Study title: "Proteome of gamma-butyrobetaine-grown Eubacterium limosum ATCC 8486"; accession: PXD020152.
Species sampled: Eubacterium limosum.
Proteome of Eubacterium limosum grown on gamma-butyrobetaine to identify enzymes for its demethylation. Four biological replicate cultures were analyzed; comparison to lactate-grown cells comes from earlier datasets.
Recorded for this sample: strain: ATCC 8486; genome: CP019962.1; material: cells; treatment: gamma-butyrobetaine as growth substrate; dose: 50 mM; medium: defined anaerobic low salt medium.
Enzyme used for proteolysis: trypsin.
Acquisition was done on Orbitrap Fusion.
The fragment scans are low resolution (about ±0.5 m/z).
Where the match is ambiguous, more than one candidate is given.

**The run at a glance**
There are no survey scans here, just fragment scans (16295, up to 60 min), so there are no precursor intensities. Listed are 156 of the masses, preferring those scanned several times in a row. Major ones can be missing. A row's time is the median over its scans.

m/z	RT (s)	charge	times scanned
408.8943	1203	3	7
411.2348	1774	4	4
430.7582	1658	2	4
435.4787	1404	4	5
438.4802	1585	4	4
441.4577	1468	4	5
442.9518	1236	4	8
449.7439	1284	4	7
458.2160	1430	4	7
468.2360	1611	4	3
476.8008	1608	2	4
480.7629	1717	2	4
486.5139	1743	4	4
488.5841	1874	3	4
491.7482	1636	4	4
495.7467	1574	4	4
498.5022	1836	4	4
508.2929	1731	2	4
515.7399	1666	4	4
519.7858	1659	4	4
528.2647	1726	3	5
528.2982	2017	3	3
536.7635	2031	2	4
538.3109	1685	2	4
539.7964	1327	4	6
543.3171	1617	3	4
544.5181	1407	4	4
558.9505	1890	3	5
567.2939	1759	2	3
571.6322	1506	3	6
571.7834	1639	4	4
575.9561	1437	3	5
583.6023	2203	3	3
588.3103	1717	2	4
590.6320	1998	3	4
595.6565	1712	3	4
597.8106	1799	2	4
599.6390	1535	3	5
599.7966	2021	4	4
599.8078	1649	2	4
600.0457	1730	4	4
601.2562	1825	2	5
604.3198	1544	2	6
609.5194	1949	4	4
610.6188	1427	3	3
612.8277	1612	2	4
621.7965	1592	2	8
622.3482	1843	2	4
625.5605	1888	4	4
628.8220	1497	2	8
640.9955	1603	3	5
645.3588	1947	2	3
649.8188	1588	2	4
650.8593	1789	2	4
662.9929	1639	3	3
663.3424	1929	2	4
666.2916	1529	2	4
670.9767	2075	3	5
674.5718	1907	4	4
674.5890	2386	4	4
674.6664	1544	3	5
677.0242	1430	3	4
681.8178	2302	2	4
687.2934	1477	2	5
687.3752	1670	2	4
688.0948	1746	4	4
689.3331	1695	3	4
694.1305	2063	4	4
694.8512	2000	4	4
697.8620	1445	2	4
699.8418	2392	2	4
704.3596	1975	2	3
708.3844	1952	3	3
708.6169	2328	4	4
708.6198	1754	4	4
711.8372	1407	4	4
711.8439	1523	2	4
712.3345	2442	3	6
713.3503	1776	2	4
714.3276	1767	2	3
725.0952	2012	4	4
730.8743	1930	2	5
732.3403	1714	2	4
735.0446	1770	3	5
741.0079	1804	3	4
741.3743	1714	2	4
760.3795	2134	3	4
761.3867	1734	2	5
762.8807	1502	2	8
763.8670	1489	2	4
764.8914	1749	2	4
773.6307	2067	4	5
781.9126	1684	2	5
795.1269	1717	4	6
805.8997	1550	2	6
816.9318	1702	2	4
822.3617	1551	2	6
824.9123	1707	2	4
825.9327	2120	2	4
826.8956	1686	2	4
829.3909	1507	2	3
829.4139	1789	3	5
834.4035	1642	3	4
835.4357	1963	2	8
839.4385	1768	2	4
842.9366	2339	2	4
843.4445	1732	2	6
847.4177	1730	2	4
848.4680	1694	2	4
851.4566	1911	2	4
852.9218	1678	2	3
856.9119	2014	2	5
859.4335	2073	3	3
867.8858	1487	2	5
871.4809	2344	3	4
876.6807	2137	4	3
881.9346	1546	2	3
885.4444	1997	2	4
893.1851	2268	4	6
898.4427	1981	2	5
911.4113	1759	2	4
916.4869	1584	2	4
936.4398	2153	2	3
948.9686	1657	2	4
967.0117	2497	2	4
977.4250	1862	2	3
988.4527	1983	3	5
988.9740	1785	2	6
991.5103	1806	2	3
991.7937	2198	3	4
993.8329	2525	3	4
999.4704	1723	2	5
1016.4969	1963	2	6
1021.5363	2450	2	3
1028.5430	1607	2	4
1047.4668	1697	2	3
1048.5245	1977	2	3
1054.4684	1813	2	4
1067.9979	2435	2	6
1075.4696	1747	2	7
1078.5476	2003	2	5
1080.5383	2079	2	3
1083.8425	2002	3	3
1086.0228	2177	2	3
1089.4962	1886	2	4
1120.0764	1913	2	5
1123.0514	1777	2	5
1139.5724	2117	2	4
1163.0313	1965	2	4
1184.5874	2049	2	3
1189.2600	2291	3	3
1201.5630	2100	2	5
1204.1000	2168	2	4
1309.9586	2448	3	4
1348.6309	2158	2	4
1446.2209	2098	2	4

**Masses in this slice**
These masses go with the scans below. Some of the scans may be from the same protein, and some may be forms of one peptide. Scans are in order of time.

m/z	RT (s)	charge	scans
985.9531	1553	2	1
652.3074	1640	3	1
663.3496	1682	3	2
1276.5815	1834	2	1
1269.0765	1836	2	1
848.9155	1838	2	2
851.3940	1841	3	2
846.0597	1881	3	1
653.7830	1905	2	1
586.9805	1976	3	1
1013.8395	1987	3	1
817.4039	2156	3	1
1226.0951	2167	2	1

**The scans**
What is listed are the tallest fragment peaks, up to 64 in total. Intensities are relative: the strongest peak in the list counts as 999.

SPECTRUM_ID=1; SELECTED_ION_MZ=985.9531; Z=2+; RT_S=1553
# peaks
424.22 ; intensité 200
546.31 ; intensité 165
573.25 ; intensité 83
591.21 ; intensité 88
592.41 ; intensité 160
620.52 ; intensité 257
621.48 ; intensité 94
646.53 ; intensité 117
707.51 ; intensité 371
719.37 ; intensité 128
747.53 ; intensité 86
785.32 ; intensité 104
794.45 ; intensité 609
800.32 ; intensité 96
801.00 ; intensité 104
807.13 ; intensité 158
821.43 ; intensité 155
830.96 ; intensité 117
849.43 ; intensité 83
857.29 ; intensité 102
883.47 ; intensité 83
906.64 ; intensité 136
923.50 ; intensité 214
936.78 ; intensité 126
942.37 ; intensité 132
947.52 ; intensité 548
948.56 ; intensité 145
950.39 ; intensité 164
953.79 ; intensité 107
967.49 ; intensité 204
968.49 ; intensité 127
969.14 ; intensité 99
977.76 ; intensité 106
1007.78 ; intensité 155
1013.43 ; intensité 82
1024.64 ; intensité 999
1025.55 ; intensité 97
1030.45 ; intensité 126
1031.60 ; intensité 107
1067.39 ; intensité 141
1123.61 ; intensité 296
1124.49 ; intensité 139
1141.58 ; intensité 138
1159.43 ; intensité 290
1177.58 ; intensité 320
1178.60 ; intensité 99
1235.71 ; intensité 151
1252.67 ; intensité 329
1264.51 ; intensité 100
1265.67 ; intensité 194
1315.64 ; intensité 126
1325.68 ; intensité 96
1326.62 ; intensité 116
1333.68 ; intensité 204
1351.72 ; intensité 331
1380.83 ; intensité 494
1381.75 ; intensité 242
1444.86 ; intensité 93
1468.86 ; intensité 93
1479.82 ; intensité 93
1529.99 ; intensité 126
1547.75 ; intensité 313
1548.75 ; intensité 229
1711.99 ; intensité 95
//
Possible sequences:
1. ASDM(ox)AVQEVTESSPVYNK (99%)
Marked peaks: y3 424.22, b6-18 573.25, b6 591.21, y5 620.52, y5 iso1 621.48, y6 707.51, b7 719.37, y7 794.45, y15(2+) 849.43, y8 923.50, b9 947.52, b9 iso1 948.56, y9 1024.64, y9 iso1 1025.55, b10-18 1030.45, y10 1123.61, y10 iso1 1124.49, b11 1177.58, b11 iso1 1178.60, y11 1252.67, b12 1264.51, b13-18 1333.68, b13 1351.72, y12 1380.83, y12 iso1 1381.75, y13 1479.82, b15 1547.75, b15 iso1 1548.75

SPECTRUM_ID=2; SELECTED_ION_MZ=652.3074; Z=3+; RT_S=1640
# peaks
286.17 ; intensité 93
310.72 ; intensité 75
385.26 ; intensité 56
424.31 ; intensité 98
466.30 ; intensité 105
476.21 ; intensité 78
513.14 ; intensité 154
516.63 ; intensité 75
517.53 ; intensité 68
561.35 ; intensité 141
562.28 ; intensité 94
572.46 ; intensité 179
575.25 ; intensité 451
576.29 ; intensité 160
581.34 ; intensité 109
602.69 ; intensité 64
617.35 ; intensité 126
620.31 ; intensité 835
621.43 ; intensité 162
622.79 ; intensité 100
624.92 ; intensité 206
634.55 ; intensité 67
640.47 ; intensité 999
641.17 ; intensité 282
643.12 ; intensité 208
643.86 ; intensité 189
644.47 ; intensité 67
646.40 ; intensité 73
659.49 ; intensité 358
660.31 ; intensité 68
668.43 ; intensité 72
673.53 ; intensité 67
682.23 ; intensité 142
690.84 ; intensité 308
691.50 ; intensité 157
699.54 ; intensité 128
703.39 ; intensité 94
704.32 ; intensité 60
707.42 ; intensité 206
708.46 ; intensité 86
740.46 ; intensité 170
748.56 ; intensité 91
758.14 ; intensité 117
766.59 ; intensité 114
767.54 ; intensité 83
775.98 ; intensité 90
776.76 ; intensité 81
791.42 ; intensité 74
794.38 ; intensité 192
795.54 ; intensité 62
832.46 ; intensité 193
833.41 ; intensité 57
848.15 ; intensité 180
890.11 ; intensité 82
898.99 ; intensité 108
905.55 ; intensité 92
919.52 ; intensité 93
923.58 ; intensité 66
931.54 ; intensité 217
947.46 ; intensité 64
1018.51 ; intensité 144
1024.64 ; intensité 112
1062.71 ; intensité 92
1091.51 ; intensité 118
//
Compared with scan 1, the neutral mass is about 15.99 Da lighter. Recurring here: that scan's y3, y5, y6, y7, y8 and y9. Shifted by that mass: that scan's b6 to 575.25, b7 to 703.39, b9 to 931.54.
Possible sequences:
1. ASDMAVQEVTESSPVYNK (99%)
Marked peaks: y5(2+) 310.72, y3 424.31, b9(2+) 466.30, b5 476.21, y9(2+) 513.14, b10(2+) 516.63, b11-18(2+) 572.46, b6 575.25, b6 iso1 576.29, b11(2+) 581.34, y5 620.31, y5 iso1 621.43, b12(2+) 624.92, prec-18(3+) 646.40, b13-18(2+) 659.49, b13(2+) 668.43, y12(2+) 690.84, b7 703.39, y6 707.42, y6 iso1 708.46, y13(2+) 740.46, b15(2+) 766.59, y14(2+) 775.98, y7 794.38, y7 iso1 795.54, b8 832.46, b8 iso1 833.41, b16(2+) 848.15, y16(2+) 898.99, y8 923.58, b9 931.54, y9 1024.64

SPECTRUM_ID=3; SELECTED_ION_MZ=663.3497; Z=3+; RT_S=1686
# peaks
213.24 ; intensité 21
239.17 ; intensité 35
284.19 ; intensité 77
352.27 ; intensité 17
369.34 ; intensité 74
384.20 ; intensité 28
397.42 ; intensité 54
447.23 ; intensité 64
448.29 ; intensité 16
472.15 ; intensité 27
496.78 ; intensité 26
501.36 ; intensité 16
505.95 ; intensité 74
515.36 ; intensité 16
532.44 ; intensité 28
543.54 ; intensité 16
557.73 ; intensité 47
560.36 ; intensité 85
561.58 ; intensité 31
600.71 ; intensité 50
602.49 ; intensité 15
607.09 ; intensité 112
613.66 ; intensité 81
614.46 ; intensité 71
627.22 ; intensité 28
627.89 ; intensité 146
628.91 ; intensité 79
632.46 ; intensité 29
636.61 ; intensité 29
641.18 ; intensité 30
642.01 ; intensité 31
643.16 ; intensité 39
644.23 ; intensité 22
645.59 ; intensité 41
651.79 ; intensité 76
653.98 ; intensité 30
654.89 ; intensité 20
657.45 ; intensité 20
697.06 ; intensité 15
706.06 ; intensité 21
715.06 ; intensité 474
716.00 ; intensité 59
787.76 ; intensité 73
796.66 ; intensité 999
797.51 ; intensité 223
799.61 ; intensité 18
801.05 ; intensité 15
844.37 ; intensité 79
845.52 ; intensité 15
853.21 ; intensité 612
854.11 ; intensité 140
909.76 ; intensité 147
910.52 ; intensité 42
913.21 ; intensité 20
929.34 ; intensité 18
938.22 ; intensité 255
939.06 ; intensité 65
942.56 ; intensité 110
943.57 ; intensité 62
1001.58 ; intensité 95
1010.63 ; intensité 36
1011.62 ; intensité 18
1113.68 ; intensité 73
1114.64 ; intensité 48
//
Possible sequences:
1. IGILYTTSEPNSVSHLEK (99%)
Marked peaks: b3 284.19, b4 397.42, y9(2+) 505.95, b5 560.36, y16(3+) 607.09, y11(2+) or y5 613.66, y13(2+) 715.06, y14(2+) 796.66, y15(2+) 853.21, y16(2+) 909.76, y17(2+) 938.22, y9 1010.63, y9 iso1 1011.62

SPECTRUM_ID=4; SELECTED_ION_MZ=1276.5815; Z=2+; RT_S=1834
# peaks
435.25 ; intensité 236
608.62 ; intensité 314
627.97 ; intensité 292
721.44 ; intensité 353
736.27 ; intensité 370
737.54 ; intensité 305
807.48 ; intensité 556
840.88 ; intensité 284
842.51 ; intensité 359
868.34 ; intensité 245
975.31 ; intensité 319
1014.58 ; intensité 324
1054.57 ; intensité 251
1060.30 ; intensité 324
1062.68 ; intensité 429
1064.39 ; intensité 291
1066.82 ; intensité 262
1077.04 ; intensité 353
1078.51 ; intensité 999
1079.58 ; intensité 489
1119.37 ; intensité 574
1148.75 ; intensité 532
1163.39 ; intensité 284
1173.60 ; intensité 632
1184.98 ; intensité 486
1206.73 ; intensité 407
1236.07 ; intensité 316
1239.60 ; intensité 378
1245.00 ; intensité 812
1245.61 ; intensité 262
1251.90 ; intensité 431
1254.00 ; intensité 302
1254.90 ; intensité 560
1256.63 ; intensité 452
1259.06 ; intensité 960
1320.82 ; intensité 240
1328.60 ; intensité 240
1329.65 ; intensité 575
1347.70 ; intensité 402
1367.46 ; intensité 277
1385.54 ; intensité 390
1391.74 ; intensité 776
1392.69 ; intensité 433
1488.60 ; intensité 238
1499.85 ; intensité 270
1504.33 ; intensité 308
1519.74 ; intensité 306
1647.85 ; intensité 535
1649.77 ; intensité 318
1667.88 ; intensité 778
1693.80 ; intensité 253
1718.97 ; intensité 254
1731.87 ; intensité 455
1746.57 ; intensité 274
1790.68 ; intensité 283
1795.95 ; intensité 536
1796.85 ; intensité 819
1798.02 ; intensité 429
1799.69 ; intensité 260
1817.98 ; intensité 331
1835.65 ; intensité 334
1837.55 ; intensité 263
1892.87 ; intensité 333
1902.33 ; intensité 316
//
Possible sequences:
1. EGENLTIEFQNAQGDVANADM(ox)AAK (90%)
Marked peaks: y7 736.27, y8 807.48, b8-18 868.34, y11 1078.51, y11 iso1 1079.58, y21(2+) 1119.37, y12 1206.73, b12-18 1328.60, y14 1391.74, y14 iso1 1392.69, y15 1519.74, y17 1795.95

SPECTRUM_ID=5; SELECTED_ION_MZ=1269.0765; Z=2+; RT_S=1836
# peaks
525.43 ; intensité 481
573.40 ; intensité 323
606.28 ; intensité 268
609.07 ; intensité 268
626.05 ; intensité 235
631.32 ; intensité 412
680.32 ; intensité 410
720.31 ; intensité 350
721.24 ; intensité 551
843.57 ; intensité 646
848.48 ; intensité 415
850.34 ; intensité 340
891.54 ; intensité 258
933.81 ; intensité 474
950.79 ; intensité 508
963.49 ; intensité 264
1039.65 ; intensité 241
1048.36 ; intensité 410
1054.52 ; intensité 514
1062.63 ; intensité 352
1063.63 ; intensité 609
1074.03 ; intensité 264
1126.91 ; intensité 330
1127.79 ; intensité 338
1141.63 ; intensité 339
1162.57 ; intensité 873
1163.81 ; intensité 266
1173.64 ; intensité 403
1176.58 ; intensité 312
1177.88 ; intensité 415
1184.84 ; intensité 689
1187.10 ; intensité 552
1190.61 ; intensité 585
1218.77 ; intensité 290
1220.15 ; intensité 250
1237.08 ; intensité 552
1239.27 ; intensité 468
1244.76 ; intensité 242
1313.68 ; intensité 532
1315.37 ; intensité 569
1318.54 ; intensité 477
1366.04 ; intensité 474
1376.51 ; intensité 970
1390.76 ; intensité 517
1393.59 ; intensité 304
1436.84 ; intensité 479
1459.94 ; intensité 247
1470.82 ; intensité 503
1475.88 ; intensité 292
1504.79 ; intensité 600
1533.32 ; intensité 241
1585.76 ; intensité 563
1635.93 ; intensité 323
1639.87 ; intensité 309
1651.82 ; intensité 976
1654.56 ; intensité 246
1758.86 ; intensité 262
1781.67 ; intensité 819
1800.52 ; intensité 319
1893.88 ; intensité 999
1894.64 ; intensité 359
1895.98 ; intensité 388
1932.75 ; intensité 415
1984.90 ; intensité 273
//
Possible sequences:
1. EGENLTIEFQN(deam)AQGDVANADMAAK (70%)
2. EGENLTIEFQ(deam)NAQGDVANADMAAK (15%)
Localization is not certain.
Marked peaks for the leading candidate: y6 606.28, y13(2+) 631.32, y7 720.31, y20(2+) 1054.52, y11 1062.63, y12 1190.61, y14 1376.51, b13 1475.88, y15 1504.79, y16 1651.82, y18 1893.88, b19-18 1984.90

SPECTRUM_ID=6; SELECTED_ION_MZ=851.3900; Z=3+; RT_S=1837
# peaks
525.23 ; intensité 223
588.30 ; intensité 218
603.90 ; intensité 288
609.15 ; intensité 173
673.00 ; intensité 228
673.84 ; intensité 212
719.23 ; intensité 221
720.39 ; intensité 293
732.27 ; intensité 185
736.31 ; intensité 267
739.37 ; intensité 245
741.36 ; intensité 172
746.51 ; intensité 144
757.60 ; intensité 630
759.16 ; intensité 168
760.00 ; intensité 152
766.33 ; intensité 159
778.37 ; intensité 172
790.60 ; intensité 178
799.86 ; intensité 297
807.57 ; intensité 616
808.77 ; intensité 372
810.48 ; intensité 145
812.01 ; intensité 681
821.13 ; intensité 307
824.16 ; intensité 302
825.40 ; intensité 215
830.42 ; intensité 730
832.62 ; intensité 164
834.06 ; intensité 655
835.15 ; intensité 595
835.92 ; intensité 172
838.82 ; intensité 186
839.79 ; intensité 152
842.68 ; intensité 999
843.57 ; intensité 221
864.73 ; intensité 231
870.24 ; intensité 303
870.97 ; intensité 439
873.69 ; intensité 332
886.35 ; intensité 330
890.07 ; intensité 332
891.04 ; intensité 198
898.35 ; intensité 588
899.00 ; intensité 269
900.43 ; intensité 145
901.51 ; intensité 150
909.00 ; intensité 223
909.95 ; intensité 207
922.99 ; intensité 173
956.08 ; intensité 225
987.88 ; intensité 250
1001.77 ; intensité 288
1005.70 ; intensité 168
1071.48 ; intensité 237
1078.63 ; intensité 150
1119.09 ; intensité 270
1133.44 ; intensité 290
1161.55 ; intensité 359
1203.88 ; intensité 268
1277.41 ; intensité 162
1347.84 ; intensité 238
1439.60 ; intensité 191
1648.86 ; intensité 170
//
Same neutral mass as scan 4, in a different charge state and at about the same time. Recurring here: scan 4's y7, y8, y11 and y21(2+).
Possible sequences:
1. EGENLTIEFQNAQGDVANADM(ox)AAK (90%)
Marked peaks: b5-18 525.23, y12(2+) 603.90, y7 736.31, b7-18 739.37, b7 or b14-18(2+) 757.60, b14(2+) 766.33, y8 807.57, y8 iso1 808.77, b15(2+) 824.16, y16(2+) 834.06, b16-18(2+) 864.73, b16(2+) 873.69, b8 886.35, y17(2+) 898.35, b17(2+) 909.00, b19(2+) 1001.77, y19(2+) 1005.70, y11 1078.63, y21(2+) 1119.09, b10 1161.55, b23(2+) or y23-17(2+) 1203.88

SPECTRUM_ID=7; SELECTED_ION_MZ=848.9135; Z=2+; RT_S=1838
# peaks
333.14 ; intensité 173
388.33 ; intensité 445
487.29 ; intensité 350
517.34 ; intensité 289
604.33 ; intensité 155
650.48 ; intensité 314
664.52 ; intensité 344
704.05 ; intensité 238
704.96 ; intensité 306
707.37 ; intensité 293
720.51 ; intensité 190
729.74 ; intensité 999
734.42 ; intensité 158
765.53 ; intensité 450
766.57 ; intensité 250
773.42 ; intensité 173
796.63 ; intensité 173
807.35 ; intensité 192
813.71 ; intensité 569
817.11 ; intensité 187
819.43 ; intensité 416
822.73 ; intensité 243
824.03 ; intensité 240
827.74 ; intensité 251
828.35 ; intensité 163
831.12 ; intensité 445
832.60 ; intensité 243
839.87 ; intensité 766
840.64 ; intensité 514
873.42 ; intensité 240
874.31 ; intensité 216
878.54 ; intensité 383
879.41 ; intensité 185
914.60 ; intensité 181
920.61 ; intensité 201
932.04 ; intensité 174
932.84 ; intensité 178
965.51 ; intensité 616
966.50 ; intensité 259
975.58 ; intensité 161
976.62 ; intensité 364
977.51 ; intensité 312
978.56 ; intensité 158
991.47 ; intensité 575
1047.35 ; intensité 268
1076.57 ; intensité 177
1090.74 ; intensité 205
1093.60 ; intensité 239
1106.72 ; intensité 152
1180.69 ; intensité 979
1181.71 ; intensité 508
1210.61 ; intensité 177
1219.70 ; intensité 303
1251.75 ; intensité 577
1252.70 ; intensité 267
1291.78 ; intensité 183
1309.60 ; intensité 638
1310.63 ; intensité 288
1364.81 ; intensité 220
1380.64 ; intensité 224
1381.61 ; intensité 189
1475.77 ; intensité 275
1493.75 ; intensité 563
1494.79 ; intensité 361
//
Possible sequences:
1. N(deam)GC(cam)LASQSIDYVALGK (99%)
Marked peaks: b3 333.14, y4 388.33, y5 487.29, b5 517.34, b6 604.33, y6 650.48, y7 765.53, y7 iso1 766.57, b8 819.43, prec-18(2+) 839.87, y8 878.54, y8 iso1 879.41, y9 965.51, y9 iso1 966.50, y10 1093.60, y11 1180.69, y11 iso1 1181.71, b11 1210.61, y12 1251.75, y12 iso1 1252.70, b12 1309.60, b12 iso1 1310.63, y13 1364.81, b13 1380.64, b13 iso1 1381.61, b14-18 1475.77, b14 1493.75, b14 iso1 1494.79

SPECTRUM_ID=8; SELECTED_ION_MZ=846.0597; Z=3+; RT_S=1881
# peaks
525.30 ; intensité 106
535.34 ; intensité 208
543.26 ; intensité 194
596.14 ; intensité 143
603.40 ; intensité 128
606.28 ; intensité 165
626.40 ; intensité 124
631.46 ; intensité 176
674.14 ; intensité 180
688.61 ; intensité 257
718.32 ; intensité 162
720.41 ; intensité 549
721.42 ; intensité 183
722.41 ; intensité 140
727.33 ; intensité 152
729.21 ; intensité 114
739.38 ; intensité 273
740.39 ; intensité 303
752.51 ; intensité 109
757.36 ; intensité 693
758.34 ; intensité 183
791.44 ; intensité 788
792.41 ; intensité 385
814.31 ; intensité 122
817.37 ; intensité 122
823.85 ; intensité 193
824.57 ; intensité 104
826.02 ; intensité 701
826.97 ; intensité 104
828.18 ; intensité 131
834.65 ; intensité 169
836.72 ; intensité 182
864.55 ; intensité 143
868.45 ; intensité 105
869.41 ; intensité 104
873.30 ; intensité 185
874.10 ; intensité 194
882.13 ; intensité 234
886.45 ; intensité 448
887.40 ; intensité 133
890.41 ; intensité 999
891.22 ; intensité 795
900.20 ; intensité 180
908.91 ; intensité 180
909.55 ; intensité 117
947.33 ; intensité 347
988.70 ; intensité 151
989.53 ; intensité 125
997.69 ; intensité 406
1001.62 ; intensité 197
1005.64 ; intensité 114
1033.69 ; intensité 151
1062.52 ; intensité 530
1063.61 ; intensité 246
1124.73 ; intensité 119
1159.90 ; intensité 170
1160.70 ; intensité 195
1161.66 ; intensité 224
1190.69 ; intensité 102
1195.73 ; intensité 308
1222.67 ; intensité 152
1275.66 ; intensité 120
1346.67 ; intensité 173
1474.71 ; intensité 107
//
Against scan 6, the neutral mass is about 15.99 Da lighter. The peaks in common include scan 6's b8, b10, b15(2+), b17(2+) and b19(2+). Shifted by that mass, divided by the ion's charge: that scan's y7 to 720.41, y8 to 791.44, y11 to 1062.52, y12(2+) to 596.14, y16(2+) to 826.02.
Possible sequences:
1. EGENLTIEFQNAQGDVANADMAAK (99%)
Marked peaks: b5-18 525.30, y5 535.34, b5 543.26, y12(2+) 596.14, y6 606.28, y13(2+) 631.46, b12(2+) 674.14, y14(2+) 688.61, y7 720.41, y7 iso1 721.42, b7-18 739.38, b7-17 740.39, y15(2+) 752.51, b7 757.36, b7 iso1 758.34, y8 791.44, y8 iso1 792.41, b15(2+) 823.85, y16(2+) 826.02, b16-18(2+) 864.55, b8-18 868.45, b8 886.45, b8 iso1 887.40, y9 or y17(2+) 890.41, b17(2+) 908.91, y18(2+) 947.33, y19(2+) 997.69, b19(2+) 1001.62, y10 1005.64, y11 1062.52, y11 iso1 1063.61, b21(2+) 1124.73, b10 1161.66, y12 1190.69, b23(2+) 1195.73, b11 1275.66, b12 1346.67, b13 1474.71

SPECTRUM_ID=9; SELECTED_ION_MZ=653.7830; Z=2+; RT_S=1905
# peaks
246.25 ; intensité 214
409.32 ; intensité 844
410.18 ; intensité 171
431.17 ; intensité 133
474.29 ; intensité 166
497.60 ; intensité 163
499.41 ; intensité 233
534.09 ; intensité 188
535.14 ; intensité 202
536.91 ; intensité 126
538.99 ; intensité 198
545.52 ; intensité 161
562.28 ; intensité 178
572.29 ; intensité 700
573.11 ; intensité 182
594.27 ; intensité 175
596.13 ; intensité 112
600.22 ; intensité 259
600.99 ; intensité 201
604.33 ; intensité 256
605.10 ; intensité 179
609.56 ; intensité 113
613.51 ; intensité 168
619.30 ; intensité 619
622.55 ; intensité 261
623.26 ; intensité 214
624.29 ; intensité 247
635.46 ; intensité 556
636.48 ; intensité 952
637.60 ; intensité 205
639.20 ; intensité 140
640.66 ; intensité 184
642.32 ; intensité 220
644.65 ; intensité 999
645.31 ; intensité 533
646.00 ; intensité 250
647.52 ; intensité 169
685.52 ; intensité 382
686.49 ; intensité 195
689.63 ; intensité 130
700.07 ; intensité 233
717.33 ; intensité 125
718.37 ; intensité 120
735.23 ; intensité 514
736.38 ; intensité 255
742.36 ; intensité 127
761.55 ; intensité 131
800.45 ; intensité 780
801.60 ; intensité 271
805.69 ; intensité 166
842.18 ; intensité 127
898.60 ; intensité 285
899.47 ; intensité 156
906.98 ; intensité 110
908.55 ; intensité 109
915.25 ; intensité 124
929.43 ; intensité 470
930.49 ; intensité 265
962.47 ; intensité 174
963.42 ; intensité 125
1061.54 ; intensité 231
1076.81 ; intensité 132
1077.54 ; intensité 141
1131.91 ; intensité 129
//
Possible sequences: no peptide assigned

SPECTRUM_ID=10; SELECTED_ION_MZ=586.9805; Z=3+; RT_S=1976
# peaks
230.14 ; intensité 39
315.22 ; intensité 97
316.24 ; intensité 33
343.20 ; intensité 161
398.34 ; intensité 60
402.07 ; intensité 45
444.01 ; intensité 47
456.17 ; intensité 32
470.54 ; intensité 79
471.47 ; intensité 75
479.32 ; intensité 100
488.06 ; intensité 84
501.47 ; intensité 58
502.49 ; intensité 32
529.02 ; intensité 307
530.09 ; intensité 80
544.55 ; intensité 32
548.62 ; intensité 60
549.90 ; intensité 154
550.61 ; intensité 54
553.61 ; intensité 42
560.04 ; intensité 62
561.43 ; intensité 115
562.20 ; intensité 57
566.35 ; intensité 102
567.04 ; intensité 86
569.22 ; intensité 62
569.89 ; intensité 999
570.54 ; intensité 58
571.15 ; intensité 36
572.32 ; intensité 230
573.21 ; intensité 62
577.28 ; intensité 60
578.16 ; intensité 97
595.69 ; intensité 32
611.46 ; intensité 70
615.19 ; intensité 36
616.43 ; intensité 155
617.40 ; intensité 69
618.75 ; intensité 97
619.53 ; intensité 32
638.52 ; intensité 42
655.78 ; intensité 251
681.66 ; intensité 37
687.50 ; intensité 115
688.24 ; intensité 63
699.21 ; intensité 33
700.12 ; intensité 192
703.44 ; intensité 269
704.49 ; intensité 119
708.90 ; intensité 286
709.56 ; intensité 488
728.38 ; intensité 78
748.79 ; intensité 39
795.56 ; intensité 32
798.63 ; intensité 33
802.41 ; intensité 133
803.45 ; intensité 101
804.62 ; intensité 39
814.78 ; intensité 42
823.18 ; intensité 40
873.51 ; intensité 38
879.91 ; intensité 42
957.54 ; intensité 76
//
Possible sequences:
1. GGDIPVVFTAVSDPVSAK (99%)
Marked peaks: b3 230.14, a4 315.22, b4 343.20, y10(2+) 488.06, y5 501.47, b11(2+) 529.02, y11(2+) 561.43, b12(2+) 572.32, y6 616.43, y6 iso1 617.40, b7 638.52, y14-18(2+) 700.12, y7 703.44, y7 iso1 704.49, y14(2+) 708.90, y8 802.41, y16(2+) 823.18, y9 873.51, b10 957.54

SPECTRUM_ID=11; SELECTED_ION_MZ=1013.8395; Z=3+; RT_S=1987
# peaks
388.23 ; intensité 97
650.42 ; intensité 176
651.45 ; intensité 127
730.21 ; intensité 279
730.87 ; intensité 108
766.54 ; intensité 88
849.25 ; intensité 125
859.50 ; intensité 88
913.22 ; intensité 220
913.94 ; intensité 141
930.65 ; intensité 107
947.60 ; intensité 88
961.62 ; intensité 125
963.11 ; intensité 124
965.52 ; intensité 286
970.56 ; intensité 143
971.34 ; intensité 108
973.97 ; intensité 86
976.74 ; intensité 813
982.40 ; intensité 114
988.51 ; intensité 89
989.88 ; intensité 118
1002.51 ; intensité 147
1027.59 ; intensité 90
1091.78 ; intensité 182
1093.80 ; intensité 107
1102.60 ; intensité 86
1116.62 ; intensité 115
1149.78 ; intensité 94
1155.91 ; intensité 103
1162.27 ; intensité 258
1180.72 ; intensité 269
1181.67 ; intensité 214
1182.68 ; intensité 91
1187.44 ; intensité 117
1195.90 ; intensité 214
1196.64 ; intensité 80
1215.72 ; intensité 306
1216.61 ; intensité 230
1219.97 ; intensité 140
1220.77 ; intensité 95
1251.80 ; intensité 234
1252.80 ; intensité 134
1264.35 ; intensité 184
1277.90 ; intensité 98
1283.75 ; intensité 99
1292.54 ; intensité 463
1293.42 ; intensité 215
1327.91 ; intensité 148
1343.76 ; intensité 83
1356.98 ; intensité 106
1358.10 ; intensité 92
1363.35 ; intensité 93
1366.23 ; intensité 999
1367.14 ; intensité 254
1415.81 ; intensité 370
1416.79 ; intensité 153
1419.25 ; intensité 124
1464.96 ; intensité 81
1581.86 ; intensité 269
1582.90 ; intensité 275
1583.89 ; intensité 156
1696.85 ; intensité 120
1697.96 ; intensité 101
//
Compared with scan 7, the neutral mass is about 1342.68 Da heavier. Recurring here: scan 7's y4, y6, y9, y10, y11 and y12.
Possible sequences:
1. IPVFGSEEEQVKN(deam)GC(cam)LASQSIDYVALGK (95%)
Marked peaks: y4 388.23, y6 650.42, b13(2+) or b7 730.21, y16(2+) 849.25, b8 859.50, y17(2+) 913.22, b17(2+) 930.65, y9-18 947.60, y9 965.52, b18(2+) 973.97, b9 988.51, y10 1093.80, b10 1116.62, y21(2+) 1155.91, y11 1180.72, y11 iso1 1181.67, b22(2+) 1195.90, b11 1215.72, b11 iso1 1216.61, y12 1251.80, y12 iso1 1252.80, y24(2+) 1292.54, b12 1343.76, y15 1581.86, y15 iso1 1582.90, y16 1696.85, y16 iso1 1697.96

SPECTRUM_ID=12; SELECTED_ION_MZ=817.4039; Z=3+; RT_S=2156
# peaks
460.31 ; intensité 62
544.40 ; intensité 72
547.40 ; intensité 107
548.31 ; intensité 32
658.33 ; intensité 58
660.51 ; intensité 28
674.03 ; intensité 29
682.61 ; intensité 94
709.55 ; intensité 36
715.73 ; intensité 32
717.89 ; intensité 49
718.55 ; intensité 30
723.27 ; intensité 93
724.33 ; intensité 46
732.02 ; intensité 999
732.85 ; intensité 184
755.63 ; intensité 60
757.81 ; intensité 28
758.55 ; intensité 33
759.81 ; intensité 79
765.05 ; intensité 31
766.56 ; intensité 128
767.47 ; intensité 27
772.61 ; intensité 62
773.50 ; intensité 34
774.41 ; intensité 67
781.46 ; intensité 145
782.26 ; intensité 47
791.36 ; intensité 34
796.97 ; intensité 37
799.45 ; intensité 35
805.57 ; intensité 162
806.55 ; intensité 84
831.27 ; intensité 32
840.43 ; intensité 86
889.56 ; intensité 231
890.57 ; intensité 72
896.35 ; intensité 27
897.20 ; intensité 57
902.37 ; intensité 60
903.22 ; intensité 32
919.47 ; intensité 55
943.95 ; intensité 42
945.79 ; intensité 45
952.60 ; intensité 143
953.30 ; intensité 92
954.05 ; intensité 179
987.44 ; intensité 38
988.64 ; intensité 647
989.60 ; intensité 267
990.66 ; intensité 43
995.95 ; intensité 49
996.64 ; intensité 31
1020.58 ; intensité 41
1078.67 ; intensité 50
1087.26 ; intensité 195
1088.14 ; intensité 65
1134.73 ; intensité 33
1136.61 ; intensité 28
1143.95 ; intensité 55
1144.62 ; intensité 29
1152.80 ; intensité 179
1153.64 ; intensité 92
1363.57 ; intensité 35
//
Possible sequences:
1. GVNC(cam)INNFTDNNVVDNLSTVLK (99%)
Marked peaks: y4 460.31, y5 547.40, y5 iso1 548.31, y6 660.51, b12(2+) 682.61, b13-18(2+) or b13-17(2+) 723.27, b13(2+) 732.02, y14(2+) 766.56, y7 774.41, b14(2+) 781.46, y15(2+) 840.43, y8 889.56, y8 iso1 890.57, y16(2+) 897.20, b8 919.47, b17(2+) 952.60, y17(2+) 954.05, y9 988.64, y9 iso1 989.60, b9 1020.58, b20-18(2+) 1087.26, b21(2+) 1152.80, b12 1363.57

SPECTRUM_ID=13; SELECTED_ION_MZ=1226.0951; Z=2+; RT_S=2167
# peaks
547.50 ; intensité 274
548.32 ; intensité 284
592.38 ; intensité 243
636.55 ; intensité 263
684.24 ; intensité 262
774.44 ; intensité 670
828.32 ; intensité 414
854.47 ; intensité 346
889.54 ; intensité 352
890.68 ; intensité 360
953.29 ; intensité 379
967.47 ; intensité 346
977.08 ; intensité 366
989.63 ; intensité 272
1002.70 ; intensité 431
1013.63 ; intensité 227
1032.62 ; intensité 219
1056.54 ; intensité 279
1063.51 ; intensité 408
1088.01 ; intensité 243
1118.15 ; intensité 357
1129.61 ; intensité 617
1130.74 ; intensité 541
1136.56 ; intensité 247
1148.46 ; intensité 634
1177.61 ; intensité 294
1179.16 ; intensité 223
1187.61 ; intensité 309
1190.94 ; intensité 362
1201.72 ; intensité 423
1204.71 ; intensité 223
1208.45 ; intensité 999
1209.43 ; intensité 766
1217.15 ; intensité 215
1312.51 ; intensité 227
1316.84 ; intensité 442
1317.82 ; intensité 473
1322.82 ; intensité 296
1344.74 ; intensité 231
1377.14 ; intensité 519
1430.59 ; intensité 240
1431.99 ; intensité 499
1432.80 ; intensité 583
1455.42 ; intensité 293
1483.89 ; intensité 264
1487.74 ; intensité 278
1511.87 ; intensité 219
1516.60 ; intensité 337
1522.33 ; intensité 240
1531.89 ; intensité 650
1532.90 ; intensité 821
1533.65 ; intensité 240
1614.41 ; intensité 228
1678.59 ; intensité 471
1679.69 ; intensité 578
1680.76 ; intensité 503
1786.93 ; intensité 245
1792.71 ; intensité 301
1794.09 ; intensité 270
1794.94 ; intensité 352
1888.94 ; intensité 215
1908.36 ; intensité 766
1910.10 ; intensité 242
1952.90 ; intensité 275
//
Possible sequences:
1. GVNC(cam)INNFTDN(deam)NVVDNLSTVLK (30%)
2. GVNC(cam)INN(deam)FTDNNVVDNLSTVLK (25%)
3. GVNC(cam)IN(deam)NFTDNNVVDNLSTVLK (15%)
4. GVN(deam)C(cam)INNFTDNNVVDNLSTVLK (15%)
Localization is not certain.
Marked peaks for the leading candidate: y5 547.50, y7 774.44, y8 889.54, y10 1088.01, y20(2+) 1148.46, y11 1201.72, prec-18(2+) 1217.15, y12 1316.84, y13 1431.99, y14 1532.90, y15 1679.69, y15 iso1 1680.76, y16 1794.09, y16 iso1 1794.94

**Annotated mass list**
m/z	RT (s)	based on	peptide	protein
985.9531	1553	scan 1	ASDM(ox)AVQEVTESSPVYNK	ABC transporter substrate-binding protein (A0ABT5URK3)
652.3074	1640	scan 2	ASDMAVQEVTESSPVYNK	ABC transporter substrate-binding protein (A0ABT5URK3)
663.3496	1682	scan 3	IGILYTTSEPNSVSHLEK	ABC transporter substrate-binding protein (A0ABT5URK3)
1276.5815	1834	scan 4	EGENLTIEFQNAQGDVANADM(ox)AAK	ABC transporter substrate-binding protein (A0ABT5URK3)
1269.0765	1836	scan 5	EGENLTIEFQN(deam)AQGDVANADMAAK (site uncertain)	ABC transporter substrate-binding protein (A0ABT5URK3)
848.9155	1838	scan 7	N(deam)GC(cam)LASQSIDYVALGK	ABC transporter substrate-binding protein (A0ABT5URK3)
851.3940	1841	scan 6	EGENLTIEFQNAQGDVANADM(ox)AAK	ABC transporter substrate-binding protein (A0ABT5URK3)
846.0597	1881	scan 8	EGENLTIEFQNAQGDVANADMAAK	ABC transporter substrate-binding protein (A0ABT5URK3)
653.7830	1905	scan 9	unknown	-
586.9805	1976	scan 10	GGDIPVVFTAVSDPVSAK	ABC transporter substrate-binding protein (A0ABT5URK3)
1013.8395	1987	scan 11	IPVFGSEEEQVKN(deam)GC(cam)LASQSIDYVALGK	ABC transporter substrate-binding protein (A0ABT5URK3)
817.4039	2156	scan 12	GVNC(cam)INNFTDNNVVDNLSTVLK	ABC transporter substrate-binding protein (A0ABT5URK3)
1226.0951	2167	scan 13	GVNC(cam)INNFTDN(deam)NVVDNLSTVLK (site uncertain)	ABC transporter substrate-binding protein (A0ABT5URK3)

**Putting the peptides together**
- Scans 1, 2, 3, 4, 5, 6, 7, 8, 10, 11, 12 and 13: 7 peptides of ABC transporter substrate-binding protein (PTZ04_09450, A0ABT5URK3). These scans cover residues 69-92, 119-136, 174-191, 225-246, 253-280 and 296-313 of its 335 residues.